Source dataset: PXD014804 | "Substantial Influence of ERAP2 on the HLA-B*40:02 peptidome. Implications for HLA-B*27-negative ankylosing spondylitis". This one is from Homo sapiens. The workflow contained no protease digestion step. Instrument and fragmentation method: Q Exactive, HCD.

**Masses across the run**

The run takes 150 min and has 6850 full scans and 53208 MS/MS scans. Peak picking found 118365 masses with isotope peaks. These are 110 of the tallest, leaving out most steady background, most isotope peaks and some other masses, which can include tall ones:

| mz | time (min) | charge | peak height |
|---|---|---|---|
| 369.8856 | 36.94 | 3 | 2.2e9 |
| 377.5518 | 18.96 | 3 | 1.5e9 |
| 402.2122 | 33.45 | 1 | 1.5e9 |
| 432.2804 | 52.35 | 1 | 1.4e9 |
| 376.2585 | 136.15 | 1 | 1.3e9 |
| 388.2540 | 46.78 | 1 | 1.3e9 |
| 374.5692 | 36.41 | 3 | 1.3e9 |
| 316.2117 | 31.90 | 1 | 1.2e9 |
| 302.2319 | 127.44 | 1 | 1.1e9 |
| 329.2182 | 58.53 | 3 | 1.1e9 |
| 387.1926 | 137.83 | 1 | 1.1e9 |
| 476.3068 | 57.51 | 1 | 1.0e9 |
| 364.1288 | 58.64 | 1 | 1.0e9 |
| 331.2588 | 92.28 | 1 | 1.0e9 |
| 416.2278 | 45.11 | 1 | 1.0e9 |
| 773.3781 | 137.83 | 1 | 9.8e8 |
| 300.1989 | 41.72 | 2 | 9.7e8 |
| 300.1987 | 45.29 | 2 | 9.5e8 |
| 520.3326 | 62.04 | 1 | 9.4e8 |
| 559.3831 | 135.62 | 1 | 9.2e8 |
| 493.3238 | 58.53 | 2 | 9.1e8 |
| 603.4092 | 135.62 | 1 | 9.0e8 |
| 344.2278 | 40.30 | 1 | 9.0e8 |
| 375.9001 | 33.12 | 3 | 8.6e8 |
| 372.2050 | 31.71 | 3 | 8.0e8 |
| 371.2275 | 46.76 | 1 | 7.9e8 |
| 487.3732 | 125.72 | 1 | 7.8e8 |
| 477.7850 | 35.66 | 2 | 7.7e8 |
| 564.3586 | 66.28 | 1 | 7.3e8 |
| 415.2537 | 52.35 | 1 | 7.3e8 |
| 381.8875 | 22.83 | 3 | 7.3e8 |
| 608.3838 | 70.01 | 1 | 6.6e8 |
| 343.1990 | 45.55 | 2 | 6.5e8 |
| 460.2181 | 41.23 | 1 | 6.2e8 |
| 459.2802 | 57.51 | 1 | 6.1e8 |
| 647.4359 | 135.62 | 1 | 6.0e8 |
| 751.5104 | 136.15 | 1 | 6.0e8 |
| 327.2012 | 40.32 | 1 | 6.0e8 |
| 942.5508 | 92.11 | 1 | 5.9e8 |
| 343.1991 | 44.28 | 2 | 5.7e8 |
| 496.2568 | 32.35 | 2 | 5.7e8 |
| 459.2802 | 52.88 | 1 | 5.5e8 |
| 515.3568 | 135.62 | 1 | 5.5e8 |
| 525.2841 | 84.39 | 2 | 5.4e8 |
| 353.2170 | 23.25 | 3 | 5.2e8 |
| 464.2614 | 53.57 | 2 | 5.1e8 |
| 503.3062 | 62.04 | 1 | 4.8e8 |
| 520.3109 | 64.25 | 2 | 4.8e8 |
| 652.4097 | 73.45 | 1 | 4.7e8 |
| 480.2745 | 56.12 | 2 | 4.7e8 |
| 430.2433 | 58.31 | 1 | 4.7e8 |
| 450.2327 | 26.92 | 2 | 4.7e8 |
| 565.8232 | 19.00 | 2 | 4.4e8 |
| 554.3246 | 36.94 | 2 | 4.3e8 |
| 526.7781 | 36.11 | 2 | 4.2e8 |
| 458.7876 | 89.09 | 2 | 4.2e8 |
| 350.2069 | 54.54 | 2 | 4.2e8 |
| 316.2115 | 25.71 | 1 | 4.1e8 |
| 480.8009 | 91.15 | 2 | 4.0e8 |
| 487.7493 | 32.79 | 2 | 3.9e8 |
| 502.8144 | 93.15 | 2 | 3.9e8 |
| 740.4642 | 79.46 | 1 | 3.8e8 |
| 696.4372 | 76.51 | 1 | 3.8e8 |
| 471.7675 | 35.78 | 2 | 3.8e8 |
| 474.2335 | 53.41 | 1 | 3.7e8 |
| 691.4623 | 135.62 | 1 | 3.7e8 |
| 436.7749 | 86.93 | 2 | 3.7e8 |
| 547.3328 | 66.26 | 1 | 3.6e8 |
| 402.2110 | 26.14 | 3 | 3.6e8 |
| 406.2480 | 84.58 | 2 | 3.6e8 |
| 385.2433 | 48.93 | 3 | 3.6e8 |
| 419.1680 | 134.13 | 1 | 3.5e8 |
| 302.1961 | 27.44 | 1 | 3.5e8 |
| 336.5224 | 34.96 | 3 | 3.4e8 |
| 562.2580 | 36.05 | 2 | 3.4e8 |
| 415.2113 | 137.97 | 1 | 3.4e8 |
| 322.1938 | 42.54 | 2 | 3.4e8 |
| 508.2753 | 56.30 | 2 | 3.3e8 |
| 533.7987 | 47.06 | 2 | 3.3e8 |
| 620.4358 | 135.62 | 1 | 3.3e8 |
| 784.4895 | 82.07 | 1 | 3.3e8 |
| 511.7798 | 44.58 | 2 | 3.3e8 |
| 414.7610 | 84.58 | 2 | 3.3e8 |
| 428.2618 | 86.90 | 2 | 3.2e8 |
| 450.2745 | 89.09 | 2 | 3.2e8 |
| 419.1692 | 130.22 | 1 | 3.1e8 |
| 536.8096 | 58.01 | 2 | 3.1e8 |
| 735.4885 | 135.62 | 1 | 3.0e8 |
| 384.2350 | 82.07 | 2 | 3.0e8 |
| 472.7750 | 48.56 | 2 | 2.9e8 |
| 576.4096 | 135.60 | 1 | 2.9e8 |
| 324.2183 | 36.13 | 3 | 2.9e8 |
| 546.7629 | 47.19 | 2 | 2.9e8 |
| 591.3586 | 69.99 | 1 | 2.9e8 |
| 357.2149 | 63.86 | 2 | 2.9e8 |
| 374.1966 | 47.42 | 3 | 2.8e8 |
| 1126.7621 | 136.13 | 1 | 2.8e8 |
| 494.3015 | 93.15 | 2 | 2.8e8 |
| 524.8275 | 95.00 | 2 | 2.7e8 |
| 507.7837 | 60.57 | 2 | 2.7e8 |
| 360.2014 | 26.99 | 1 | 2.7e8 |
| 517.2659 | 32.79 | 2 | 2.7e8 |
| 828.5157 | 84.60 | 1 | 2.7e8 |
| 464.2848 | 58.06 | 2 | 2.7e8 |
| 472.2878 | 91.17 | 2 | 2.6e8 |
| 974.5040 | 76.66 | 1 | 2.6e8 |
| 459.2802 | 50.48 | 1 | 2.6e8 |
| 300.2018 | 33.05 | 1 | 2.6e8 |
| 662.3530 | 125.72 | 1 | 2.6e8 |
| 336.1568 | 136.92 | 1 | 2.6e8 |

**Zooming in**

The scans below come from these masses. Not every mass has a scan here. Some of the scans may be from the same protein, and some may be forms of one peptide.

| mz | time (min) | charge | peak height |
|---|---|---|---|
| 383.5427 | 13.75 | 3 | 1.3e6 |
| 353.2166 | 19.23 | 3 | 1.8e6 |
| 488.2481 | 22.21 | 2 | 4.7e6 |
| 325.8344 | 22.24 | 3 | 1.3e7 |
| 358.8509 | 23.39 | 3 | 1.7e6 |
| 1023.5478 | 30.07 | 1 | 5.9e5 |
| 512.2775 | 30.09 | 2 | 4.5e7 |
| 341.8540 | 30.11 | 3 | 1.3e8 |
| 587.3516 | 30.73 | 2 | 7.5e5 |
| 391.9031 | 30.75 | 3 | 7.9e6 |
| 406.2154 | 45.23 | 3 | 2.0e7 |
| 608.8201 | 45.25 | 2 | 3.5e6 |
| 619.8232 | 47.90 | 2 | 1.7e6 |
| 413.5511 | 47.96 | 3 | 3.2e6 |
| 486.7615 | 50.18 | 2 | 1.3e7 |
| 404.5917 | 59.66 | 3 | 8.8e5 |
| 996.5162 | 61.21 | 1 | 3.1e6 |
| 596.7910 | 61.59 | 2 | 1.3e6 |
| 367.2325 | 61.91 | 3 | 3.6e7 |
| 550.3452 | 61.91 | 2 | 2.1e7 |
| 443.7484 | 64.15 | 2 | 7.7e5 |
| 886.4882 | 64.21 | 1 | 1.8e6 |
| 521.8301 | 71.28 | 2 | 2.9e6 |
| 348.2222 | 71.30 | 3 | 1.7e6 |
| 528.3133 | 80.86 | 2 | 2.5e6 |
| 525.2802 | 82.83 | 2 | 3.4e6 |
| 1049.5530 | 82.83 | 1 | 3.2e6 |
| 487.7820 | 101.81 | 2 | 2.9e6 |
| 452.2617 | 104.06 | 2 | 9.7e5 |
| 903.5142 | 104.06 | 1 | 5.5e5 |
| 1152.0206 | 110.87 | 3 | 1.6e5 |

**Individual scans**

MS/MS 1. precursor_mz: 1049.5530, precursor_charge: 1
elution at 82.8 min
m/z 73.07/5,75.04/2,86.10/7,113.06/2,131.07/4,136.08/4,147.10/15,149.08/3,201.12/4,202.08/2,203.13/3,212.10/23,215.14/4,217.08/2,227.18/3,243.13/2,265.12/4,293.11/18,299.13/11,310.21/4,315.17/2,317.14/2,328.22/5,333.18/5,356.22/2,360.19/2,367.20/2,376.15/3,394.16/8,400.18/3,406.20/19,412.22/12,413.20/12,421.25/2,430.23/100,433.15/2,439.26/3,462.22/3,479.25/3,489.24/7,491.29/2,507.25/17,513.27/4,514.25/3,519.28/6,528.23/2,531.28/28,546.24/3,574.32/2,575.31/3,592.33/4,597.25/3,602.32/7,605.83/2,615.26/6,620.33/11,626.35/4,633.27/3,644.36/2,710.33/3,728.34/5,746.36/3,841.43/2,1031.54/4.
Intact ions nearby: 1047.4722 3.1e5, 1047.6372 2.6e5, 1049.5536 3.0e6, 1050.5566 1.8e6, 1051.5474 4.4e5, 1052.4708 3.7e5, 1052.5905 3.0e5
Peaks accounted for:
y4	430.23
y5	531.28
int PN	212.10
b3	406.20
b2	293.11
y4-H2O	412.22
y4-NH3	413.20
b5	620.33
int PNS	299.13
b5-H2O	602.32
Imm-L/I	86.10
b4	519.28
y3	333.18
int ILT	328.22
a5	592.33
a2	265.12
p-H2O	1031.54
Imm-Y	136.08
y6-H2O	626.35
int LT	215.14
int ILT-H2O	310.21
y5-H2O	513.27
y2-H2O	201.12
int TPNS	400.18
int IL	227.18
y5-NH3	514.25
a4	491.29
int EI	243.13
int NS	202.08
y6	644.36
y3-H2O	315.17
int EIL	356.22
Peptide candidates:
1. YEILTPNSI | 99%
From: Myosin-9 (MYH9, P35579)

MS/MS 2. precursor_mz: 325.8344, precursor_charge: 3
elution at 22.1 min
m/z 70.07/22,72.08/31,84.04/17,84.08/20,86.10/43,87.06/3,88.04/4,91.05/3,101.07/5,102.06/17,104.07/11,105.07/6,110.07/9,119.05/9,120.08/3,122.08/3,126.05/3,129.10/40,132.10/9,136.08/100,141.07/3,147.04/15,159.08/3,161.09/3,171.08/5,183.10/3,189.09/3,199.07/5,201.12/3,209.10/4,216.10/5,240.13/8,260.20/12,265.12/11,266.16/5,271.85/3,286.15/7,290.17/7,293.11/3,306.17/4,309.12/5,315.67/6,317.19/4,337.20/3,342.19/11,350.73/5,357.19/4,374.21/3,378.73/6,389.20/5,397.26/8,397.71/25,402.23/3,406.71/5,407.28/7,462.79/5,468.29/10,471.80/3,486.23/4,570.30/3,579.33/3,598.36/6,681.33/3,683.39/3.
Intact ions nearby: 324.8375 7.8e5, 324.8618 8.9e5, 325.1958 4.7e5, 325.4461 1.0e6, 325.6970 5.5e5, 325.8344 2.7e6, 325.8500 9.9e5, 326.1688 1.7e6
Peaks accounted for:
Imm-Y	136.08
Imm-L/I	86.10
y7-H2O^2+	397.71
Imm-K-NH3	84.08
Imm-E-H2O	84.04
Imm-E	102.06
y2	260.20
a2	265.12
y6^2+	342.19
y4	468.29
y1	132.10
Imm-H	110.07
y3	397.26
y5-NH3^2+	290.17
Imm-Q	101.07
y7^2+	406.71
int HK	266.16
int SQ	216.10
int AH	209.10
y5-NH3	579.33
b2	293.11
int AHK	337.20
y6	683.39
Peptide candidates:
1. YESQAHKL | 99%
From: Dolichyl pyrophosphate Man9GlcNAc2 alpha-1,3-glucosyltransferase (ALG6, Q9Y672)

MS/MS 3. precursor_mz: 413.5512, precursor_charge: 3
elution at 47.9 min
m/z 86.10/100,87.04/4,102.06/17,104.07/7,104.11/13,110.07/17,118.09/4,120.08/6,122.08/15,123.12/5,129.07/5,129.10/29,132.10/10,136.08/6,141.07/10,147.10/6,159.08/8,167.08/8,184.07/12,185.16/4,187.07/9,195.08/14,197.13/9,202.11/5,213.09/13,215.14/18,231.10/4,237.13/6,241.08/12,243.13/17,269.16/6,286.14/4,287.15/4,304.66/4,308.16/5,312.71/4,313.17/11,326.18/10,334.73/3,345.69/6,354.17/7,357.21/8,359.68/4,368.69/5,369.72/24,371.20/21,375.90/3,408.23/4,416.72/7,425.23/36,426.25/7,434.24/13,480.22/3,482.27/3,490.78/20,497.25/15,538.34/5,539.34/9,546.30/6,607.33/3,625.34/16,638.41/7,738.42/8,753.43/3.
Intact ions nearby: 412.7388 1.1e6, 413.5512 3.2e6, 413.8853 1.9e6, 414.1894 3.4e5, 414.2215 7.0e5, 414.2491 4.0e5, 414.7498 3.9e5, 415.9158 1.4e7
Peaks accounted for:
Imm-L/I	86.10
y7-H2O^2+	425.23
y6^2+	369.72
y8^2+	490.78
int EL-CO	215.14
int EL	243.13
a1	102.06
Imm-H	110.07
y5	625.34
y4	497.25
y7^2+	434.24
b2-H2O	241.08
y5^2+	313.17
y1	132.10
y6	738.42
b3-H2O	354.17
y2	269.16
y9-H2O^2+	546.30
a2	231.10
y5-NH3^2+	304.66
y4-NH3	480.22
y8-NH3^2+	482.27
Peptide candidates:
1. EELEIKNNHL | 99%
From: RalA-binding protein 1 (RALBP1, Q15311)

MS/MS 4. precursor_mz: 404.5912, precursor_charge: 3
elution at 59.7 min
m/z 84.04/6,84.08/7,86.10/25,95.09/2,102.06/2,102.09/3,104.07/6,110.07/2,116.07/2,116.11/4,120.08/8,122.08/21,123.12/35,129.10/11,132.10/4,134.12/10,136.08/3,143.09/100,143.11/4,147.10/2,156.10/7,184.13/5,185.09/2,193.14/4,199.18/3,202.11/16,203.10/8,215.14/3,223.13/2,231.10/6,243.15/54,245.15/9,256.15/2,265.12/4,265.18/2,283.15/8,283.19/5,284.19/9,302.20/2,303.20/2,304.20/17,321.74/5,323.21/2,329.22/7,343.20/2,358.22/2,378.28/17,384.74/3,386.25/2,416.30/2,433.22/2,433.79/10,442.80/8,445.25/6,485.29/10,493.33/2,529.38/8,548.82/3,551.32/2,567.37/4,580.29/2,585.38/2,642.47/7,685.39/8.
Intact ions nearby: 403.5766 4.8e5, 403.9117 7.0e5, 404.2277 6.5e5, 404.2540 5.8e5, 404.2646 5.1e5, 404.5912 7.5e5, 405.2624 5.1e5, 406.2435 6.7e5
Peaks accounted for: -
Peptide candidates: unidentified

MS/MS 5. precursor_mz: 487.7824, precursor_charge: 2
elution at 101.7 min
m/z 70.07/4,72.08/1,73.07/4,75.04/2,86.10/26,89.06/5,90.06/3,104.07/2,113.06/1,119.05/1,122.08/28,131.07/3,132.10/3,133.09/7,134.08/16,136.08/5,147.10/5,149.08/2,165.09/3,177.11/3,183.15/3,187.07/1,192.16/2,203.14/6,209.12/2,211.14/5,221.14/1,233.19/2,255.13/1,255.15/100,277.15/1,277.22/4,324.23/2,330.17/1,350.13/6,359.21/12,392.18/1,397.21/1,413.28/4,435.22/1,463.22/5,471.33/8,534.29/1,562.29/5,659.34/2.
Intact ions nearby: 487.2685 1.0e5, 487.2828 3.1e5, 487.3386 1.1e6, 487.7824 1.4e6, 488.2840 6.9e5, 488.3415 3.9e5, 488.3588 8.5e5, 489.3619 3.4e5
Peaks accounted for:
Imm-L/I	86.10
y2	203.14
b3	350.13
b5	562.29
Imm-Y	136.08
b4	463.22
Imm-P	70.07
y4	413.28
y1	90.06
int PIL	324.23
b6	659.34
Imm-V	72.08
a4	435.22
b2	187.07
a5	534.29
int DYL	392.18
Peptide candidates:
1. ADYLVPILA | 99%
From: ADP-ribosylation factor-like protein 6-interacting protein 1 (ARL6IP1, Q15041)

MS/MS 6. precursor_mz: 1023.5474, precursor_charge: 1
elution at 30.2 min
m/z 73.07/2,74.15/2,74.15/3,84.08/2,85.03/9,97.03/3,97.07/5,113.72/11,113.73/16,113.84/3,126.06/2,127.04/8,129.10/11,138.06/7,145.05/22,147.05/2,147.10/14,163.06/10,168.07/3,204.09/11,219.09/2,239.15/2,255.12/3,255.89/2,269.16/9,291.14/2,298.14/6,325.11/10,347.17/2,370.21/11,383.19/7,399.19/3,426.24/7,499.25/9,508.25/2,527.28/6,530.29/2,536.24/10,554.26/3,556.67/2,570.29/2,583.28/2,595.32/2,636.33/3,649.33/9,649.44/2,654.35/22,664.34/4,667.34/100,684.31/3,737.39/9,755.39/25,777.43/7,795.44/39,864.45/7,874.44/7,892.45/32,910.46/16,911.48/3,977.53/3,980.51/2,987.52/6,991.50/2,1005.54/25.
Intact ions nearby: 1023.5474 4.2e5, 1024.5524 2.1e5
Peaks accounted for:
y6	667.34
y7	795.44
b8	892.45
p-H2O	1005.54
b7	755.39
b6	654.35
y3	370.21
int PAETH	536.24
y6-H2O	649.33
b7-H2O	737.39
y4	499.25
y2	269.16
a8	864.45
int EKPA	426.24
y7-H2O	777.43
b8-H2O	874.44
int PAE	298.14
int PAET	399.19
b6-H2O	636.33
Imm-K-NH3	84.08
y5	570.29
Peptide candidates:
1. VEKPAETHL | 99%
From: DDRGK domain-containing protein 1 (DDRGK1, Q96HY6)

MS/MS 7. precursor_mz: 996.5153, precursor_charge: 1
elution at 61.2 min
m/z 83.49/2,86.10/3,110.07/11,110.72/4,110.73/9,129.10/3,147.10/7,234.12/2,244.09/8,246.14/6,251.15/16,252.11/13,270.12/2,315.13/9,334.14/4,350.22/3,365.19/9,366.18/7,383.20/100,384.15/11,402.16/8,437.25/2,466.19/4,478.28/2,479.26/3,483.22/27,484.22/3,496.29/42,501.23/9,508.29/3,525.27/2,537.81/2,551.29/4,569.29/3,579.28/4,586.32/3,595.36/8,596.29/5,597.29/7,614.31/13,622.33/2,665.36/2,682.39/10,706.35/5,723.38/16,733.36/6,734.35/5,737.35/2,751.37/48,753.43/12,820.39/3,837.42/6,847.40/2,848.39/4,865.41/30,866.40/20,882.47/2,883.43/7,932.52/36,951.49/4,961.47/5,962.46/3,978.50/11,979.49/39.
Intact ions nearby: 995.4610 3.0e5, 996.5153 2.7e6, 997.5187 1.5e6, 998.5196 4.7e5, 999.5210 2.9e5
Peaks accounted for:
y3	383.20
b7	751.37
y4	496.29
p-NH3	979.49
b8	865.41
b5-H2O	483.22
a7	723.38
int LH	251.15
b6	614.31
int HN	252.11
y7	753.43
Imm-H	110.07
b4-H2O	384.15
p-H2O	978.50
y6	682.39
b5	501.23
y3-H2O	365.19
b3	315.13
y5	595.36
b4	402.16
b2	244.09
b6-NH3	597.29
a8	837.42
y2	246.14
b7-H2O	733.36
b7-NH3	734.35
b8-NH3	848.39
a6	586.32
Imm-L/I	86.10
y4-NH3	479.26
int VLH	350.22
y8	882.47
y4-H2O	478.28
int SVLH	437.25
b8-H2O	847.40
y6-NH3	665.36
Peptide candidates:
1. NEASVLHNL | 99%
From: Myosin-9 (MYH9, P35579) (or a close relative)

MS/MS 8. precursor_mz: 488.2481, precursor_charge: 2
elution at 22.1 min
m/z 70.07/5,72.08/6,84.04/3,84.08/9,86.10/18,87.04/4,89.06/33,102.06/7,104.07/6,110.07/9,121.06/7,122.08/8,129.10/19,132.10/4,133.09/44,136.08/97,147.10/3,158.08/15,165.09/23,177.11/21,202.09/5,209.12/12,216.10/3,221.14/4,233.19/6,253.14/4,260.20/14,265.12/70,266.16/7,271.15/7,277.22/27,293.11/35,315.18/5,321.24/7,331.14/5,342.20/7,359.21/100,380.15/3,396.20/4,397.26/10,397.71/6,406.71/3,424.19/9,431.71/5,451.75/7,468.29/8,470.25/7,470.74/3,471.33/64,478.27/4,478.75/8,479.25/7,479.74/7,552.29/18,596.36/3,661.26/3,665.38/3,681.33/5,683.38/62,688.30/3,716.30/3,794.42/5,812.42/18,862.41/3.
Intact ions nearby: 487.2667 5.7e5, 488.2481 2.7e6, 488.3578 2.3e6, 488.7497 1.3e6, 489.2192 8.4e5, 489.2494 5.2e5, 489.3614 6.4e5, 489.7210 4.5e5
Same neutral mass as scan 2, in a different charge state and at about the same time. Recurring here: that scan's b2, y1, y2, y3, y4, y6, y6^2+ and y7^2+.
Peaks accounted for:
Imm-Y	136.08
a2	265.12
y6	683.38
b2	293.11
y7	812.42
Imm-L/I	86.10
y2	260.20
y3	397.26
int SQAH	424.19
Imm-K-NH3	84.08
Imm-H	110.07
y4	468.29
p-H2O^2+	479.25
p-NH3^2+	479.74
y6^2+	342.20
int HK	266.16
Imm-E	102.06
y7-H2O^2+	397.71
y7-H2O	794.42
y1	132.10
y6-H2O	665.38
Imm-E-H2O	84.04
y7^2+	406.71
y5	596.36
b6	716.30
a6	688.30
b3	380.15
int SQ	216.10
Peptide candidates:
1. YESQAHKL | 99%
From: Dolichyl pyrophosphate Man9GlcNAc2 alpha-1,3-glucosyltransferase (ALG6, Q9Y672)

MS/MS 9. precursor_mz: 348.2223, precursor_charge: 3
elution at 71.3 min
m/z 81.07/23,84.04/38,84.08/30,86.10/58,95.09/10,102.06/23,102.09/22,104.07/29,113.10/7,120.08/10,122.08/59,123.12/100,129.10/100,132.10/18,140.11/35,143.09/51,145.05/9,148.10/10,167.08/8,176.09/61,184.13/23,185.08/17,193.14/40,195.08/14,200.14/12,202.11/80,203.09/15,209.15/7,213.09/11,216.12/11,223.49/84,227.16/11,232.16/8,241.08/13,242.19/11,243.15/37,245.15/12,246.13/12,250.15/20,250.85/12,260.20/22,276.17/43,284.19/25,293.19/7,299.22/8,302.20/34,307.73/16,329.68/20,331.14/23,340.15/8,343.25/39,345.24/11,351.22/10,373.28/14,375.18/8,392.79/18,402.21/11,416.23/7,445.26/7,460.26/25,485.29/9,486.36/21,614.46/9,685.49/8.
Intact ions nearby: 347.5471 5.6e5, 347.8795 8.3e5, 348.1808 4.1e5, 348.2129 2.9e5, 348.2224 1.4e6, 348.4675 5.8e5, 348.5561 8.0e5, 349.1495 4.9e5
Peaks accounted for:
Imm-L/I	86.10
y6^2+	343.25
Imm-E-H2O	84.04
Imm-K-NH3	84.08
a1	102.06
y2	260.20
y4	486.36
y7^2+	392.79
y1	132.10
y5^2+	307.73
y3	373.28
b2-H2O	241.08
y2-H2O	242.19
y5	614.46
b3-H2O	340.15
y5-NH3^2+	299.22
y6	685.49
Peptide candidates:
1. EEVAKLLKL | 99%
From: Histidine--tRNA ligase, cytoplasmic (HARS1, P12081)

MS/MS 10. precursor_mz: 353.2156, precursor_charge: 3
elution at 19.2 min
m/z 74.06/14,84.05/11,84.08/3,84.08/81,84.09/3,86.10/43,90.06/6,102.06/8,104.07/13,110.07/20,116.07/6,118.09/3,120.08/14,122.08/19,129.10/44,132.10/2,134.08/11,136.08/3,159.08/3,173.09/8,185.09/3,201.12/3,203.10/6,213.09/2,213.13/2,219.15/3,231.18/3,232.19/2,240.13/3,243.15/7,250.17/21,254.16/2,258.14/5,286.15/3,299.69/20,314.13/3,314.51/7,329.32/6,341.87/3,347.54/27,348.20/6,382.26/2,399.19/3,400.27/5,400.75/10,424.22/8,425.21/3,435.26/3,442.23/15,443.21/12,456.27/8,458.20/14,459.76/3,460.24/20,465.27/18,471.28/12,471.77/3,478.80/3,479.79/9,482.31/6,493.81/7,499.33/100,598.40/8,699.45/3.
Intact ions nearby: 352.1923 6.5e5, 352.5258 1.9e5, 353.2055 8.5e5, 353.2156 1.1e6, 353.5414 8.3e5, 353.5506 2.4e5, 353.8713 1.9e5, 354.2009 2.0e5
Peaks accounted for:
y4	499.33
Imm-K-NH3	84.08
p-NH3^3+	347.54
y4^2+	250.17
b4	460.24
b4-H2O	442.23
Imm-T	74.06
b4-NH3	443.21
Imm-E-H2O	84.05
y7^2+	400.75
y8-H2O^2+	456.27
Imm-E	102.06
y5	598.40
y4-NH3	482.31
b2	258.14
b2-H2O	240.13
y6	699.45
y1	118.09
int PRK	382.26
Peptide candidates:
1. KETTVPRKV | 99%
From: WD repeat-containing protein 25 (WDR25, Q64LD2)

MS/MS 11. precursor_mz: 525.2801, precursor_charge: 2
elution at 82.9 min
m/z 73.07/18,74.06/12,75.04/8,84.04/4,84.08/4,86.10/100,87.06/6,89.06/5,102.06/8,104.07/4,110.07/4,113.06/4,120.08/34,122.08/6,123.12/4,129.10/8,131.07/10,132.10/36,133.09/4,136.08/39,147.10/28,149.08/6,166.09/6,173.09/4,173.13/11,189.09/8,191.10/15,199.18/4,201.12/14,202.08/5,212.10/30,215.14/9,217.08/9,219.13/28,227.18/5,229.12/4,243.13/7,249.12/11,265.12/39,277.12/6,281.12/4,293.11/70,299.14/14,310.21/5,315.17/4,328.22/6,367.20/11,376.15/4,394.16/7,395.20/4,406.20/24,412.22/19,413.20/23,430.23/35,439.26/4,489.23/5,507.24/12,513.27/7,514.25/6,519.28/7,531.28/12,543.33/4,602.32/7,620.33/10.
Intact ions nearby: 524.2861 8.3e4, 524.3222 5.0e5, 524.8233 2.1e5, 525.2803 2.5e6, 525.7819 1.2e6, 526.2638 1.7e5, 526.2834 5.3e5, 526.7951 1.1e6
The same neutral mass as scan 1, in a different charge state and at about the same time. The peaks in common include scan 1's b2, b3, b4, b5, y4 and y5.
Peaks accounted for:
Imm-L/I	86.10
b2	293.11
Imm-Y	136.08
a2	265.12
y1	132.10
y4	430.23
int PN	212.10
y2	219.13
b3	406.20
y4-NH3	413.20
y4-H2O	412.22
int PNS	299.14
y2-H2O	201.12
y5	531.28
Imm-T	74.06
b5	620.33
int LT	215.14
Imm-E	102.06
b5-H2O	602.32
b4	519.28
y5-H2O	513.27
int EI	243.13
Imm-N	87.06
y5-NH3	514.25
int ILT	328.22
int NS	202.08
int IL	227.18
int ILT-H2O	310.21
y3-H2O	315.17
int PNS-H2O	281.12
Imm-E-H2O	84.04
int IL-CO	199.18
Peptide candidates:
1. YEILTPNSI | 99%
From: Myosin-9 (MYH9, P35579)

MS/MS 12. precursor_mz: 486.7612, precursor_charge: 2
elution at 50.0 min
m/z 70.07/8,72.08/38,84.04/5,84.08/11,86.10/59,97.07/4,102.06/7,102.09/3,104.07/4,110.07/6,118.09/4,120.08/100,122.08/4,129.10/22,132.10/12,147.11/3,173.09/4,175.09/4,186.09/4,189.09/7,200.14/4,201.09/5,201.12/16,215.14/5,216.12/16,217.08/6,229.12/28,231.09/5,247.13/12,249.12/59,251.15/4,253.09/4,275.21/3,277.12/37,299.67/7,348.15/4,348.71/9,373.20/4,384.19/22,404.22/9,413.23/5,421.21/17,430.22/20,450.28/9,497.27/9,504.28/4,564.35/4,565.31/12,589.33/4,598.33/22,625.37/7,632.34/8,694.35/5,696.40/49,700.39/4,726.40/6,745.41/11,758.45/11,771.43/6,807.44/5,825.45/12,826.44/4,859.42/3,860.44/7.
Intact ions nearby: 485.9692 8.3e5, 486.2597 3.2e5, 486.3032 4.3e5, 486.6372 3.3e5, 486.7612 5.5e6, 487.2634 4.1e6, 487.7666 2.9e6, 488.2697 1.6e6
Peaks accounted for:
Imm-F	120.08
a2	249.12
Imm-L/I	86.10
y6	696.40
b2	277.12
y2-H2O	229.12
y3	384.19
b7^2+	421.21
y2	247.13
y7	825.45
y1	132.10
Imm-K-NH3	84.08
int AKIH	450.28
y4	497.27
y7-H2O^2+	404.22
y6^2+	348.71
y5	625.37
Imm-E	102.06
Imm-H	110.07
b6	726.40
y7^2+	413.23
Imm-E-H2O	84.04
int EA	201.09
y7-H2O	807.44
b5	589.33
int IH	251.15
int HD	253.09
b3	348.15
int AK	200.14
int EA-CO	173.09
Peptide candidates:
1. FEAKIHDL | 99%
From: Disks large homolog 1 (DLG1, Q12959) (or a close relative)

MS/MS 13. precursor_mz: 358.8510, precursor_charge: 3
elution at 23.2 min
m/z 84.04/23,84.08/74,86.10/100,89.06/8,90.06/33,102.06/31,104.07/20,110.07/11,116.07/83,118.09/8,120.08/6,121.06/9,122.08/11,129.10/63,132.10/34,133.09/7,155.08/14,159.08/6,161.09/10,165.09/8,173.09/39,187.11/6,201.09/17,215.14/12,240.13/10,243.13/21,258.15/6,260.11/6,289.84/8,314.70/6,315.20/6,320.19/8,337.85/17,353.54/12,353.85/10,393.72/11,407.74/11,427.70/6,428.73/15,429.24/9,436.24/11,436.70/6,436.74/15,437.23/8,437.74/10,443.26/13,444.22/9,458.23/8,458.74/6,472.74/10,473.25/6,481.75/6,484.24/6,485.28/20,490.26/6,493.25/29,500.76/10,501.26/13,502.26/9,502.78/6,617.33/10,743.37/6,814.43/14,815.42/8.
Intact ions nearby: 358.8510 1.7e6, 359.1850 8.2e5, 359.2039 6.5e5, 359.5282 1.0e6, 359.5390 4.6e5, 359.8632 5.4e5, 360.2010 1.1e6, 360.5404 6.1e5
Peaks accounted for:
Imm-L/I	86.10
Imm-K-NH3	84.08
a2	173.09
y1	132.10
Imm-E	102.06
y8-H2O^2+	493.25
Imm-E-H2O	84.04
b2	201.09
y7-H2O^2+	428.73
y5	617.33
y7^2+	437.74
y8^2+	502.26
b4	458.23
b7-H2O^2+	427.70
b6	743.37
Peptide candidates:
1. AEEKEREAL | 99%
From: Unconventional myosin-IXb (MYO9B, Q13459)

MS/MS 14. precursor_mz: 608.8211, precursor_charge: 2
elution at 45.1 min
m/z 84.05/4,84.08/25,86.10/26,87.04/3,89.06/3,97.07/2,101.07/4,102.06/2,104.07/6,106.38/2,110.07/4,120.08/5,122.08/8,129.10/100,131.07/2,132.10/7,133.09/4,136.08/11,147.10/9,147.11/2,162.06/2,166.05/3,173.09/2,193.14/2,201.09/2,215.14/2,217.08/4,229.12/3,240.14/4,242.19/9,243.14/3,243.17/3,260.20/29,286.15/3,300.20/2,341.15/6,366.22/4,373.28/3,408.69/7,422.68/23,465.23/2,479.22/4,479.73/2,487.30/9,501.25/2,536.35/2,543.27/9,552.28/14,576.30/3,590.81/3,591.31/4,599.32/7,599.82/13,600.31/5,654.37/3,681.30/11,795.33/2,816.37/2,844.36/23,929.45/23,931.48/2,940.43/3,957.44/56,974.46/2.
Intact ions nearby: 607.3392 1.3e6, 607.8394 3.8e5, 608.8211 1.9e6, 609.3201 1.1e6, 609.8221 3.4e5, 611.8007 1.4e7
Peaks accounted for:
b7	957.44
y2	260.20
Imm-L/I	86.10
Imm-K-NH3	84.08
b6	844.36
b6^2+	422.68
a7	929.45
p-H2O^2+	599.82
Imm-Y	136.08
b5	681.30
b8^2+	543.27
y2-H2O	242.19
y1	132.10
b5^2+	341.15
p-NH3^2+	600.31
Imm-H	110.07
b7^2+	479.22
Imm-E-H2O	84.05
y3	373.28
y2-NH3	243.17
b2	286.15
b7-NH3	940.43
Imm-E	102.06
y7	931.48
y4	536.35
Peptide candidates:
1. REHEEYLKL | 99%
From: DDRGK domain-containing protein 1 (DDRGK1, Q96HY6)

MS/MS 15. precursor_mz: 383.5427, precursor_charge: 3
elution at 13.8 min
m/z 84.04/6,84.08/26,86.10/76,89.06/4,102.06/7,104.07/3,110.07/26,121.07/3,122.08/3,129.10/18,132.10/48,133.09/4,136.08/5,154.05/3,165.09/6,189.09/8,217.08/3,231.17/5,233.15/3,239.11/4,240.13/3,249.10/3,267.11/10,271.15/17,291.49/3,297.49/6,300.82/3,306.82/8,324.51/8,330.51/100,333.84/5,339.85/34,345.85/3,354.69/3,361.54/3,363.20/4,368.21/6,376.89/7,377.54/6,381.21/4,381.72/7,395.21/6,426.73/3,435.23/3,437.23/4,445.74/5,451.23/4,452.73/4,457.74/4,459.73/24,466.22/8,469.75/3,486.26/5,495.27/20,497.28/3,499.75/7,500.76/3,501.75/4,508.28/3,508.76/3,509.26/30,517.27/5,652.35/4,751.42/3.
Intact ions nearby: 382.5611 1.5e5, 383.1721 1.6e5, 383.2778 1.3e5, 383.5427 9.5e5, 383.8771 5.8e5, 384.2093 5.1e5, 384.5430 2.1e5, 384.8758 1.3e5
Peaks accounted for:
Imm-L/I	86.10
y1	132.10
b8^2+	509.26
Imm-H	110.07
Imm-K-NH3	84.08
b7^2+	459.73
b2	267.11
Imm-E	102.06
b6^2+	395.21
Imm-E-H2O	84.04
p-H2O^3+	377.54
y2	231.17
b5	652.35
a2	239.11
b2-H2O	249.10
y4-H2O^2+	240.13
Peptide candidates:
1. HETKRHEVL | 98%
From: Rab-like protein 3 (RABL3, Q5HYI8)

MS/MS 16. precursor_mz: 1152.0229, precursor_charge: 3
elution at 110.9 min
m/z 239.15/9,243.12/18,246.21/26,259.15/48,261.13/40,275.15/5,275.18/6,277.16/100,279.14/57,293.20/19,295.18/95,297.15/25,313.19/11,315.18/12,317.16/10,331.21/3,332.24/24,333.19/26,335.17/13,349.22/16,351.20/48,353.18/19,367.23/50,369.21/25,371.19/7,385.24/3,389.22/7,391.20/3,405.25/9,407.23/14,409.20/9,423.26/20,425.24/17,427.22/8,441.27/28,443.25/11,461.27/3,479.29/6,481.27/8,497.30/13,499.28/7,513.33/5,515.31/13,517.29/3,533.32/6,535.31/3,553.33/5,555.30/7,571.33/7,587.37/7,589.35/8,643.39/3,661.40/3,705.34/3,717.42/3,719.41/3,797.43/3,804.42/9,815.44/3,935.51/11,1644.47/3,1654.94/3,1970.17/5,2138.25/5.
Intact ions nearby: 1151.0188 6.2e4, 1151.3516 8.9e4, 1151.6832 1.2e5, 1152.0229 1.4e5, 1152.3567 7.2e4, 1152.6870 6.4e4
Peaks accounted for: -
Peptide candidates: unassigned

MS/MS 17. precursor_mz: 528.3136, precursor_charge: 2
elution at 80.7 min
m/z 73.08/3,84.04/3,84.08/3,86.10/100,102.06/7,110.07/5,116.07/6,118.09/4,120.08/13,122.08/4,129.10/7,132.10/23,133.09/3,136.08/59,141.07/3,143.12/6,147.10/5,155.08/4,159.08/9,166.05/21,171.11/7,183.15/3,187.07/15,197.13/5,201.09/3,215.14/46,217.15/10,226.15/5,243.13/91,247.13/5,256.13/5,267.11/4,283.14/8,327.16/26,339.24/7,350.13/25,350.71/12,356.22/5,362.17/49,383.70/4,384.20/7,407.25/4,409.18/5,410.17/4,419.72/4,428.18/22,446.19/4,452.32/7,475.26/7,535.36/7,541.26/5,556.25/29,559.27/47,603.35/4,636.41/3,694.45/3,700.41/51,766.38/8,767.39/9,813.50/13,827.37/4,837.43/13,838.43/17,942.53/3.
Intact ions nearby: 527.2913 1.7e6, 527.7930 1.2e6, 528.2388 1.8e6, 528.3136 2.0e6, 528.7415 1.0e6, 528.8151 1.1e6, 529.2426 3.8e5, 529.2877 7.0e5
Peaks accounted for:
Imm-L/I	86.10
b2	243.13
y6	700.41
y3	362.17
a2	215.14
y1	166.05
y6^2+	350.71
Imm-E	102.06
int LPKI	452.32
int PKIPV	535.36
int LPK	339.24
y4	475.26
int PV	197.13
b3	356.22
int PK	226.15
y7^2+	407.25
y5	603.35
Imm-K-NH3	84.08
b6	694.45
Imm-E-H2O	84.04
y6-CH4SO	636.41
y8	942.53
Peptide candidates:
1. LELPKIPVM[Oxidation] | 99%
From: A-kinase anchor protein 11 (AKAP11, Q9UKA4)

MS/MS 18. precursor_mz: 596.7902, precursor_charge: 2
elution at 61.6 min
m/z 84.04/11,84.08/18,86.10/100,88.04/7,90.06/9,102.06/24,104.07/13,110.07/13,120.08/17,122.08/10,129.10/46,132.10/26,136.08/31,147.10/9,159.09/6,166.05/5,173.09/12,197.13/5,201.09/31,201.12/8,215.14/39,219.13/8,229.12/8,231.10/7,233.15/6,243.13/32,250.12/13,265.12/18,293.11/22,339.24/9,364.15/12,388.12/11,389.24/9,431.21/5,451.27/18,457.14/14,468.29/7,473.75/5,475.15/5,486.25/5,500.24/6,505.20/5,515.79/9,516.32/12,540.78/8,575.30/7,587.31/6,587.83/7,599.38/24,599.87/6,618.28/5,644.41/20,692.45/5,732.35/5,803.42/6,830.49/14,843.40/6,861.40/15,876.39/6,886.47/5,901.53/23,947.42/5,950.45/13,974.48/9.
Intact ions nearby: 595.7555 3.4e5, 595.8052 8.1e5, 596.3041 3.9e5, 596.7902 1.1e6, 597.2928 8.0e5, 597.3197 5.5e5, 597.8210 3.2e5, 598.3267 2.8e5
Peaks accounted for:
Imm-L/I	86.10
a2	215.14
b2	243.13
y2-H2O	201.09
Imm-E	102.06
Imm-K-NH3	84.08
b7	861.40
y8	950.45
Imm-E-H2O	84.04
b8	974.48
y1	90.06
y5	575.30
Imm-D	88.04
y7	803.42
b7-H2O	843.40
int KDLE	486.25
b4	505.20
b5	618.28
b7^2+	431.21
Peptide candidates:
1. LEM[Oxidation]DLKDLEA | 99%
From: Myosin-9 (MYH9, P35579)
Another precursor seems to contribute: YEAWKVREL, 2+, precursor 597.32. Ions: y1 132.10, b2 293.11, b3 364.15, y4 516.32, y5 644.41, y6 830.49, y7 901.53

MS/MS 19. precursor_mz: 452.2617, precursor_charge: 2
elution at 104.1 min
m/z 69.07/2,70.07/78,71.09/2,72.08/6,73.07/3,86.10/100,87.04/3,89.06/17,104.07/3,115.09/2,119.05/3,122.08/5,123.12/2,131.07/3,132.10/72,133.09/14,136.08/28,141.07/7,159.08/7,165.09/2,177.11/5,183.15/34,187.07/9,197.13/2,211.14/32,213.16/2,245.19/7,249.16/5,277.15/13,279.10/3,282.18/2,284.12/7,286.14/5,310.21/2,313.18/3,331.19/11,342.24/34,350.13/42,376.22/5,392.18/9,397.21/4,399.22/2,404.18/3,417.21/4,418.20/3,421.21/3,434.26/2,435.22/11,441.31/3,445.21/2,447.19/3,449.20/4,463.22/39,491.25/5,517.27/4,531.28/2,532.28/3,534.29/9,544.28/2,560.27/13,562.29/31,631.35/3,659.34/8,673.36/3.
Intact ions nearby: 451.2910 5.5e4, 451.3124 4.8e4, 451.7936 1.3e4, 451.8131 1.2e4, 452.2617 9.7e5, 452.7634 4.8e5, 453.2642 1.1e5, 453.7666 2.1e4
Compared with scan 5, the neutral mass is about 71.04 Da lighter. Recurring here: scan 5's b2, b3, b4, b5 and b6. Shifted by that mass: that scan's y2 to 132.10 (y1 here), y4 to 342.24 (y3 here).
Peaks accounted for:
Imm-L/I	86.10
Imm-P	70.07
y1	132.10
b3	350.13
b4	463.22
y3	342.24
int PI-CO	183.15
int PI	211.14
b5	562.29
Imm-Y	136.08
int YL	277.15
a4	435.22
int DYL	392.18
a5	534.29
b2	187.07
b6	659.34
a2	159.08
y2	245.19
Imm-V	72.08
int DYLV	491.25
int YL-CO	249.16
int YLV	376.22
int DY	279.10
y4	441.31
a6	631.35
b4-H2O	445.21
int VP	197.13
int LVP	310.21
int LV	213.16
b5-H2O	544.28
Peptide candidates:
1. ADYLVPIL | 99%
From: ADP-ribosylation factor-like protein 6-interacting protein 1 (ARL6IP1, Q15041)

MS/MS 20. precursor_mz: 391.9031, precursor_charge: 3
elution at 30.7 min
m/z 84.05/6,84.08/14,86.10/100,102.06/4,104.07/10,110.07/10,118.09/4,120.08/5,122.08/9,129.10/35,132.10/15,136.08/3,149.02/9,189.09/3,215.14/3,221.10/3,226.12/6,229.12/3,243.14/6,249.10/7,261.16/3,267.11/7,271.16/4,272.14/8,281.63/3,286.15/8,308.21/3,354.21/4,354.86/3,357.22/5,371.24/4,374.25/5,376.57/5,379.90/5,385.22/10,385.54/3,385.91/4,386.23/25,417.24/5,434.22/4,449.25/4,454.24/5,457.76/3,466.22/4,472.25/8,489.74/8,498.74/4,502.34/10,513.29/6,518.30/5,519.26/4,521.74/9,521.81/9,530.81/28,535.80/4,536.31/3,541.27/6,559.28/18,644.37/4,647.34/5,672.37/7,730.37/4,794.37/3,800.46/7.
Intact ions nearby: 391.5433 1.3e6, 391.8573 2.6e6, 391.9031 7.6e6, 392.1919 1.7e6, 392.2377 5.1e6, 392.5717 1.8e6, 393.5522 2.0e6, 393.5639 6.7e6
Peaks accounted for:
Imm-L/I	86.10
p-NH3^3+	386.23
b5	559.28
y1	132.10
Imm-K-NH3	84.08
y4	502.34
b3	385.22
b9^2+	521.81
b2	286.15
b4	472.25
b6	672.37
b7	800.46
b5-H2O	541.27
Imm-E-H2O	84.05
b9-NH3^2+	513.29
int KN	243.14
b4-H2O	454.24
a3	357.22
y3	374.25
Imm-E	102.06
a6	644.37
p-H2O^3+	385.91
b8-NH3^2+	449.25
y5^2+	308.21
b8^2+	457.76
int EV	229.12
Peptide candidates:
1. REVSSLKNKL | 99%
From: Myosin-9 (MYH9, P35579)

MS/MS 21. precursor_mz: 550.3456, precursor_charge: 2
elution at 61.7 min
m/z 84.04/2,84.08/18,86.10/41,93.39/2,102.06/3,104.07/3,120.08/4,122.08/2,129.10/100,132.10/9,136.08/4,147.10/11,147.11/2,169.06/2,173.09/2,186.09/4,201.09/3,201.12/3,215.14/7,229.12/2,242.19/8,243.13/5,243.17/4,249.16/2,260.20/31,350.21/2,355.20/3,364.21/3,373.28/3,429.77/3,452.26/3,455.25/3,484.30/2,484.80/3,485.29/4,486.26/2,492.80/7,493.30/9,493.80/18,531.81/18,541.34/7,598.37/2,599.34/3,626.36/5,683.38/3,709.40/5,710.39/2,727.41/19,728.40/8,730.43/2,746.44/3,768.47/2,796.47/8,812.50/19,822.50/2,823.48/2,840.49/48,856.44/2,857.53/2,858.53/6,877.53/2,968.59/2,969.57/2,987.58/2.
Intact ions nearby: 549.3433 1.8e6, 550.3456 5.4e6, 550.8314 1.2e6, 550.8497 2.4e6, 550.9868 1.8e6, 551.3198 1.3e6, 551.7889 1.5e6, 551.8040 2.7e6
Peaks accounted for:
b7	840.49
Imm-L/I	86.10
y2	260.20
b6	727.41
a7	812.50
y8^2+	493.80
Imm-K-NH3	84.08
y1	132.10
y2-H2O	242.19
p-H2O^2+	541.34
a2	215.14
b2	243.13
b6-H2O	709.40
b5	626.36
y8-NH3^2+	485.29
y2-NH3	243.17
b6-H2O^2+	355.20
b8^2+	484.80
b6^2+	364.21
y3	373.28
Imm-E	102.06
a5	598.37
y8-NH3	969.57
b8	968.59
Imm-E-H2O	84.04
Peptide candidates:
1. LERNITIKL | 99%
From: Eukaryotic translation initiation factor 2 subunit 3 (EIF2S3, P41091) (or a close relative)

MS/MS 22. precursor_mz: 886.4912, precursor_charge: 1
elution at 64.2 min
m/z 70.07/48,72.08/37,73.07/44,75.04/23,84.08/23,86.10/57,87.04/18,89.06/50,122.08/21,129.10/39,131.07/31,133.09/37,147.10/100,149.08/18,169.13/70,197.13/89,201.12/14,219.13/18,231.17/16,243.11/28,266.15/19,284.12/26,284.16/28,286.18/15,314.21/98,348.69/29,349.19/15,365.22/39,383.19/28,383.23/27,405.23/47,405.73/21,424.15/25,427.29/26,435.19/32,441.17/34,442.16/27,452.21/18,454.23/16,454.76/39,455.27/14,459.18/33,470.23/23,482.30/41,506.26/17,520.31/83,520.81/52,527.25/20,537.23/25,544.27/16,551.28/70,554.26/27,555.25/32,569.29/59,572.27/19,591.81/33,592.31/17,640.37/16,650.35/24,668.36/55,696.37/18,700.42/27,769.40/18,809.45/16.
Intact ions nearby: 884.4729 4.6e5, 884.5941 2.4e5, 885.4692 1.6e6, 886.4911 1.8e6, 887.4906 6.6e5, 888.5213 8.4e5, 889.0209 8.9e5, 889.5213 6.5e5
Peaks accounted for:
b6-H2O	551.28
b6	569.29
b7	668.36
Imm-P	70.07
Imm-V	72.08
int PVS	284.16
b4	383.19
y7	700.42
int PVSV	383.23
b3	284.12
b7-H2O	650.35
b5	470.23
int PVS-H2O	266.15
y2	219.13
b5-H2O	452.21
b8	769.40
a7	640.37
int VSV	286.18
y2-H2O	201.12
Peptide candidates:
1. GEPVSVVTV | 99%
From: FH1/FH2 domain-containing protein 1 (FHOD1, Q9Y613)

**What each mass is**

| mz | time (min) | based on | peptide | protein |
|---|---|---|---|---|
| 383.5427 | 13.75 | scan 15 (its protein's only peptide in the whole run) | HETKRHEVL | RABL3 (rests on one peptide) |
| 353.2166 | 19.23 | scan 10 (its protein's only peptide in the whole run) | KETTVPRKV | WDR25 (rests on one peptide) |
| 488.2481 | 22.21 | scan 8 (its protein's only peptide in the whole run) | YESQAHKL | ALG6 (rests on one peptide) |
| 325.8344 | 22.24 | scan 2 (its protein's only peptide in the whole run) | YESQAHKL | ALG6 (rests on one peptide) |
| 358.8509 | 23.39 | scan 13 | AEEKEREAL | MYO9B |
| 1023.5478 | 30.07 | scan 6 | VEKPAETHL | DDRGK1 |
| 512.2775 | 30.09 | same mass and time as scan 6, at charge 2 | VEKPAETHL | DDRGK1 |
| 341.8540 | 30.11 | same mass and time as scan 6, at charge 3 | VEKPAETHL | DDRGK1 |
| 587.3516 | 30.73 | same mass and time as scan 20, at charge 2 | REVSSLKNKL | MYH9 |
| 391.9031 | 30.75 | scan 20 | REVSSLKNKL | MYH9 |
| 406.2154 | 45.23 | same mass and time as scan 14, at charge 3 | REHEEYLKL | DDRGK1 |
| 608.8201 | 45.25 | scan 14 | REHEEYLKL | DDRGK1 |
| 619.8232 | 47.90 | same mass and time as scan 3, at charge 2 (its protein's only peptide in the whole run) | EELEIKNNHL | RALBP1 (rests on one peptide) |
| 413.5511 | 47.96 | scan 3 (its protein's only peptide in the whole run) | EELEIKNNHL | RALBP1 (rests on one peptide) |
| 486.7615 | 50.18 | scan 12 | FEAKIHDL | DLG1 (or a close relative) |
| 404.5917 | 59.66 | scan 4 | unassigned | - |
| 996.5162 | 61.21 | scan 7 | NEASVLHNL | MYH9 (or a close relative) |
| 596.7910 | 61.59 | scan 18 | LEM[Oxidation]DLKDLEA | MYH9 |
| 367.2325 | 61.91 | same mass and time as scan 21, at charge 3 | LERNITIKL | EIF2S3 (or a close relative) |
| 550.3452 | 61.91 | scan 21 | LERNITIKL | EIF2S3 (or a close relative) |
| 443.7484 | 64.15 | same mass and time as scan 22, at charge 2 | GEPVSVVTV | FHOD1 |
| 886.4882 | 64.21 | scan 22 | GEPVSVVTV | FHOD1 |
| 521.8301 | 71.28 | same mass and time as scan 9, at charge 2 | EEVAKLLKL | HARS1 |
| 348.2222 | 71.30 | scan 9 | EEVAKLLKL | HARS1 |
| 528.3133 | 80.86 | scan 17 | LELPKIPVM[Oxidation] | AKAP11 |
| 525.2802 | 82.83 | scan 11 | YEILTPNSI | MYH9 |
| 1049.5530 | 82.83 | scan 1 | YEILTPNSI | MYH9 |
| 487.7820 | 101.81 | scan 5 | ADYLVPILA | ARL6IP1 |
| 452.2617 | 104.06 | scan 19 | ADYLVPIL | ARL6IP1 |
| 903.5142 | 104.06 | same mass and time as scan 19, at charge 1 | ADYLVPIL | ARL6IP1 |
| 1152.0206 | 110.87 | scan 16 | unassigned | - |

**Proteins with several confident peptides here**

- Scans 1, 7, 11, 18 and 20: 4 peptides of Myosin-9 (MYH9, P35579). These scans cover residues 93-101, 721-729, 1615-1624 and 1912-1921 of its 1960 residues. 1 of the peptides could also come from a close relative.
- Scans 5 and 19: 2 peptides of ADP-ribosylation factor-like protein 6-interacting protein 1 (ARL6IP1, Q15041). These scans cover residues 80-88 of its 203 residues.
- Scans 6 and 14: 2 peptides of DDRGK domain-containing protein 1 (DDRGK1, Q96HY6). These scans cover residues 105-113 and 184-192 of its 314 residues.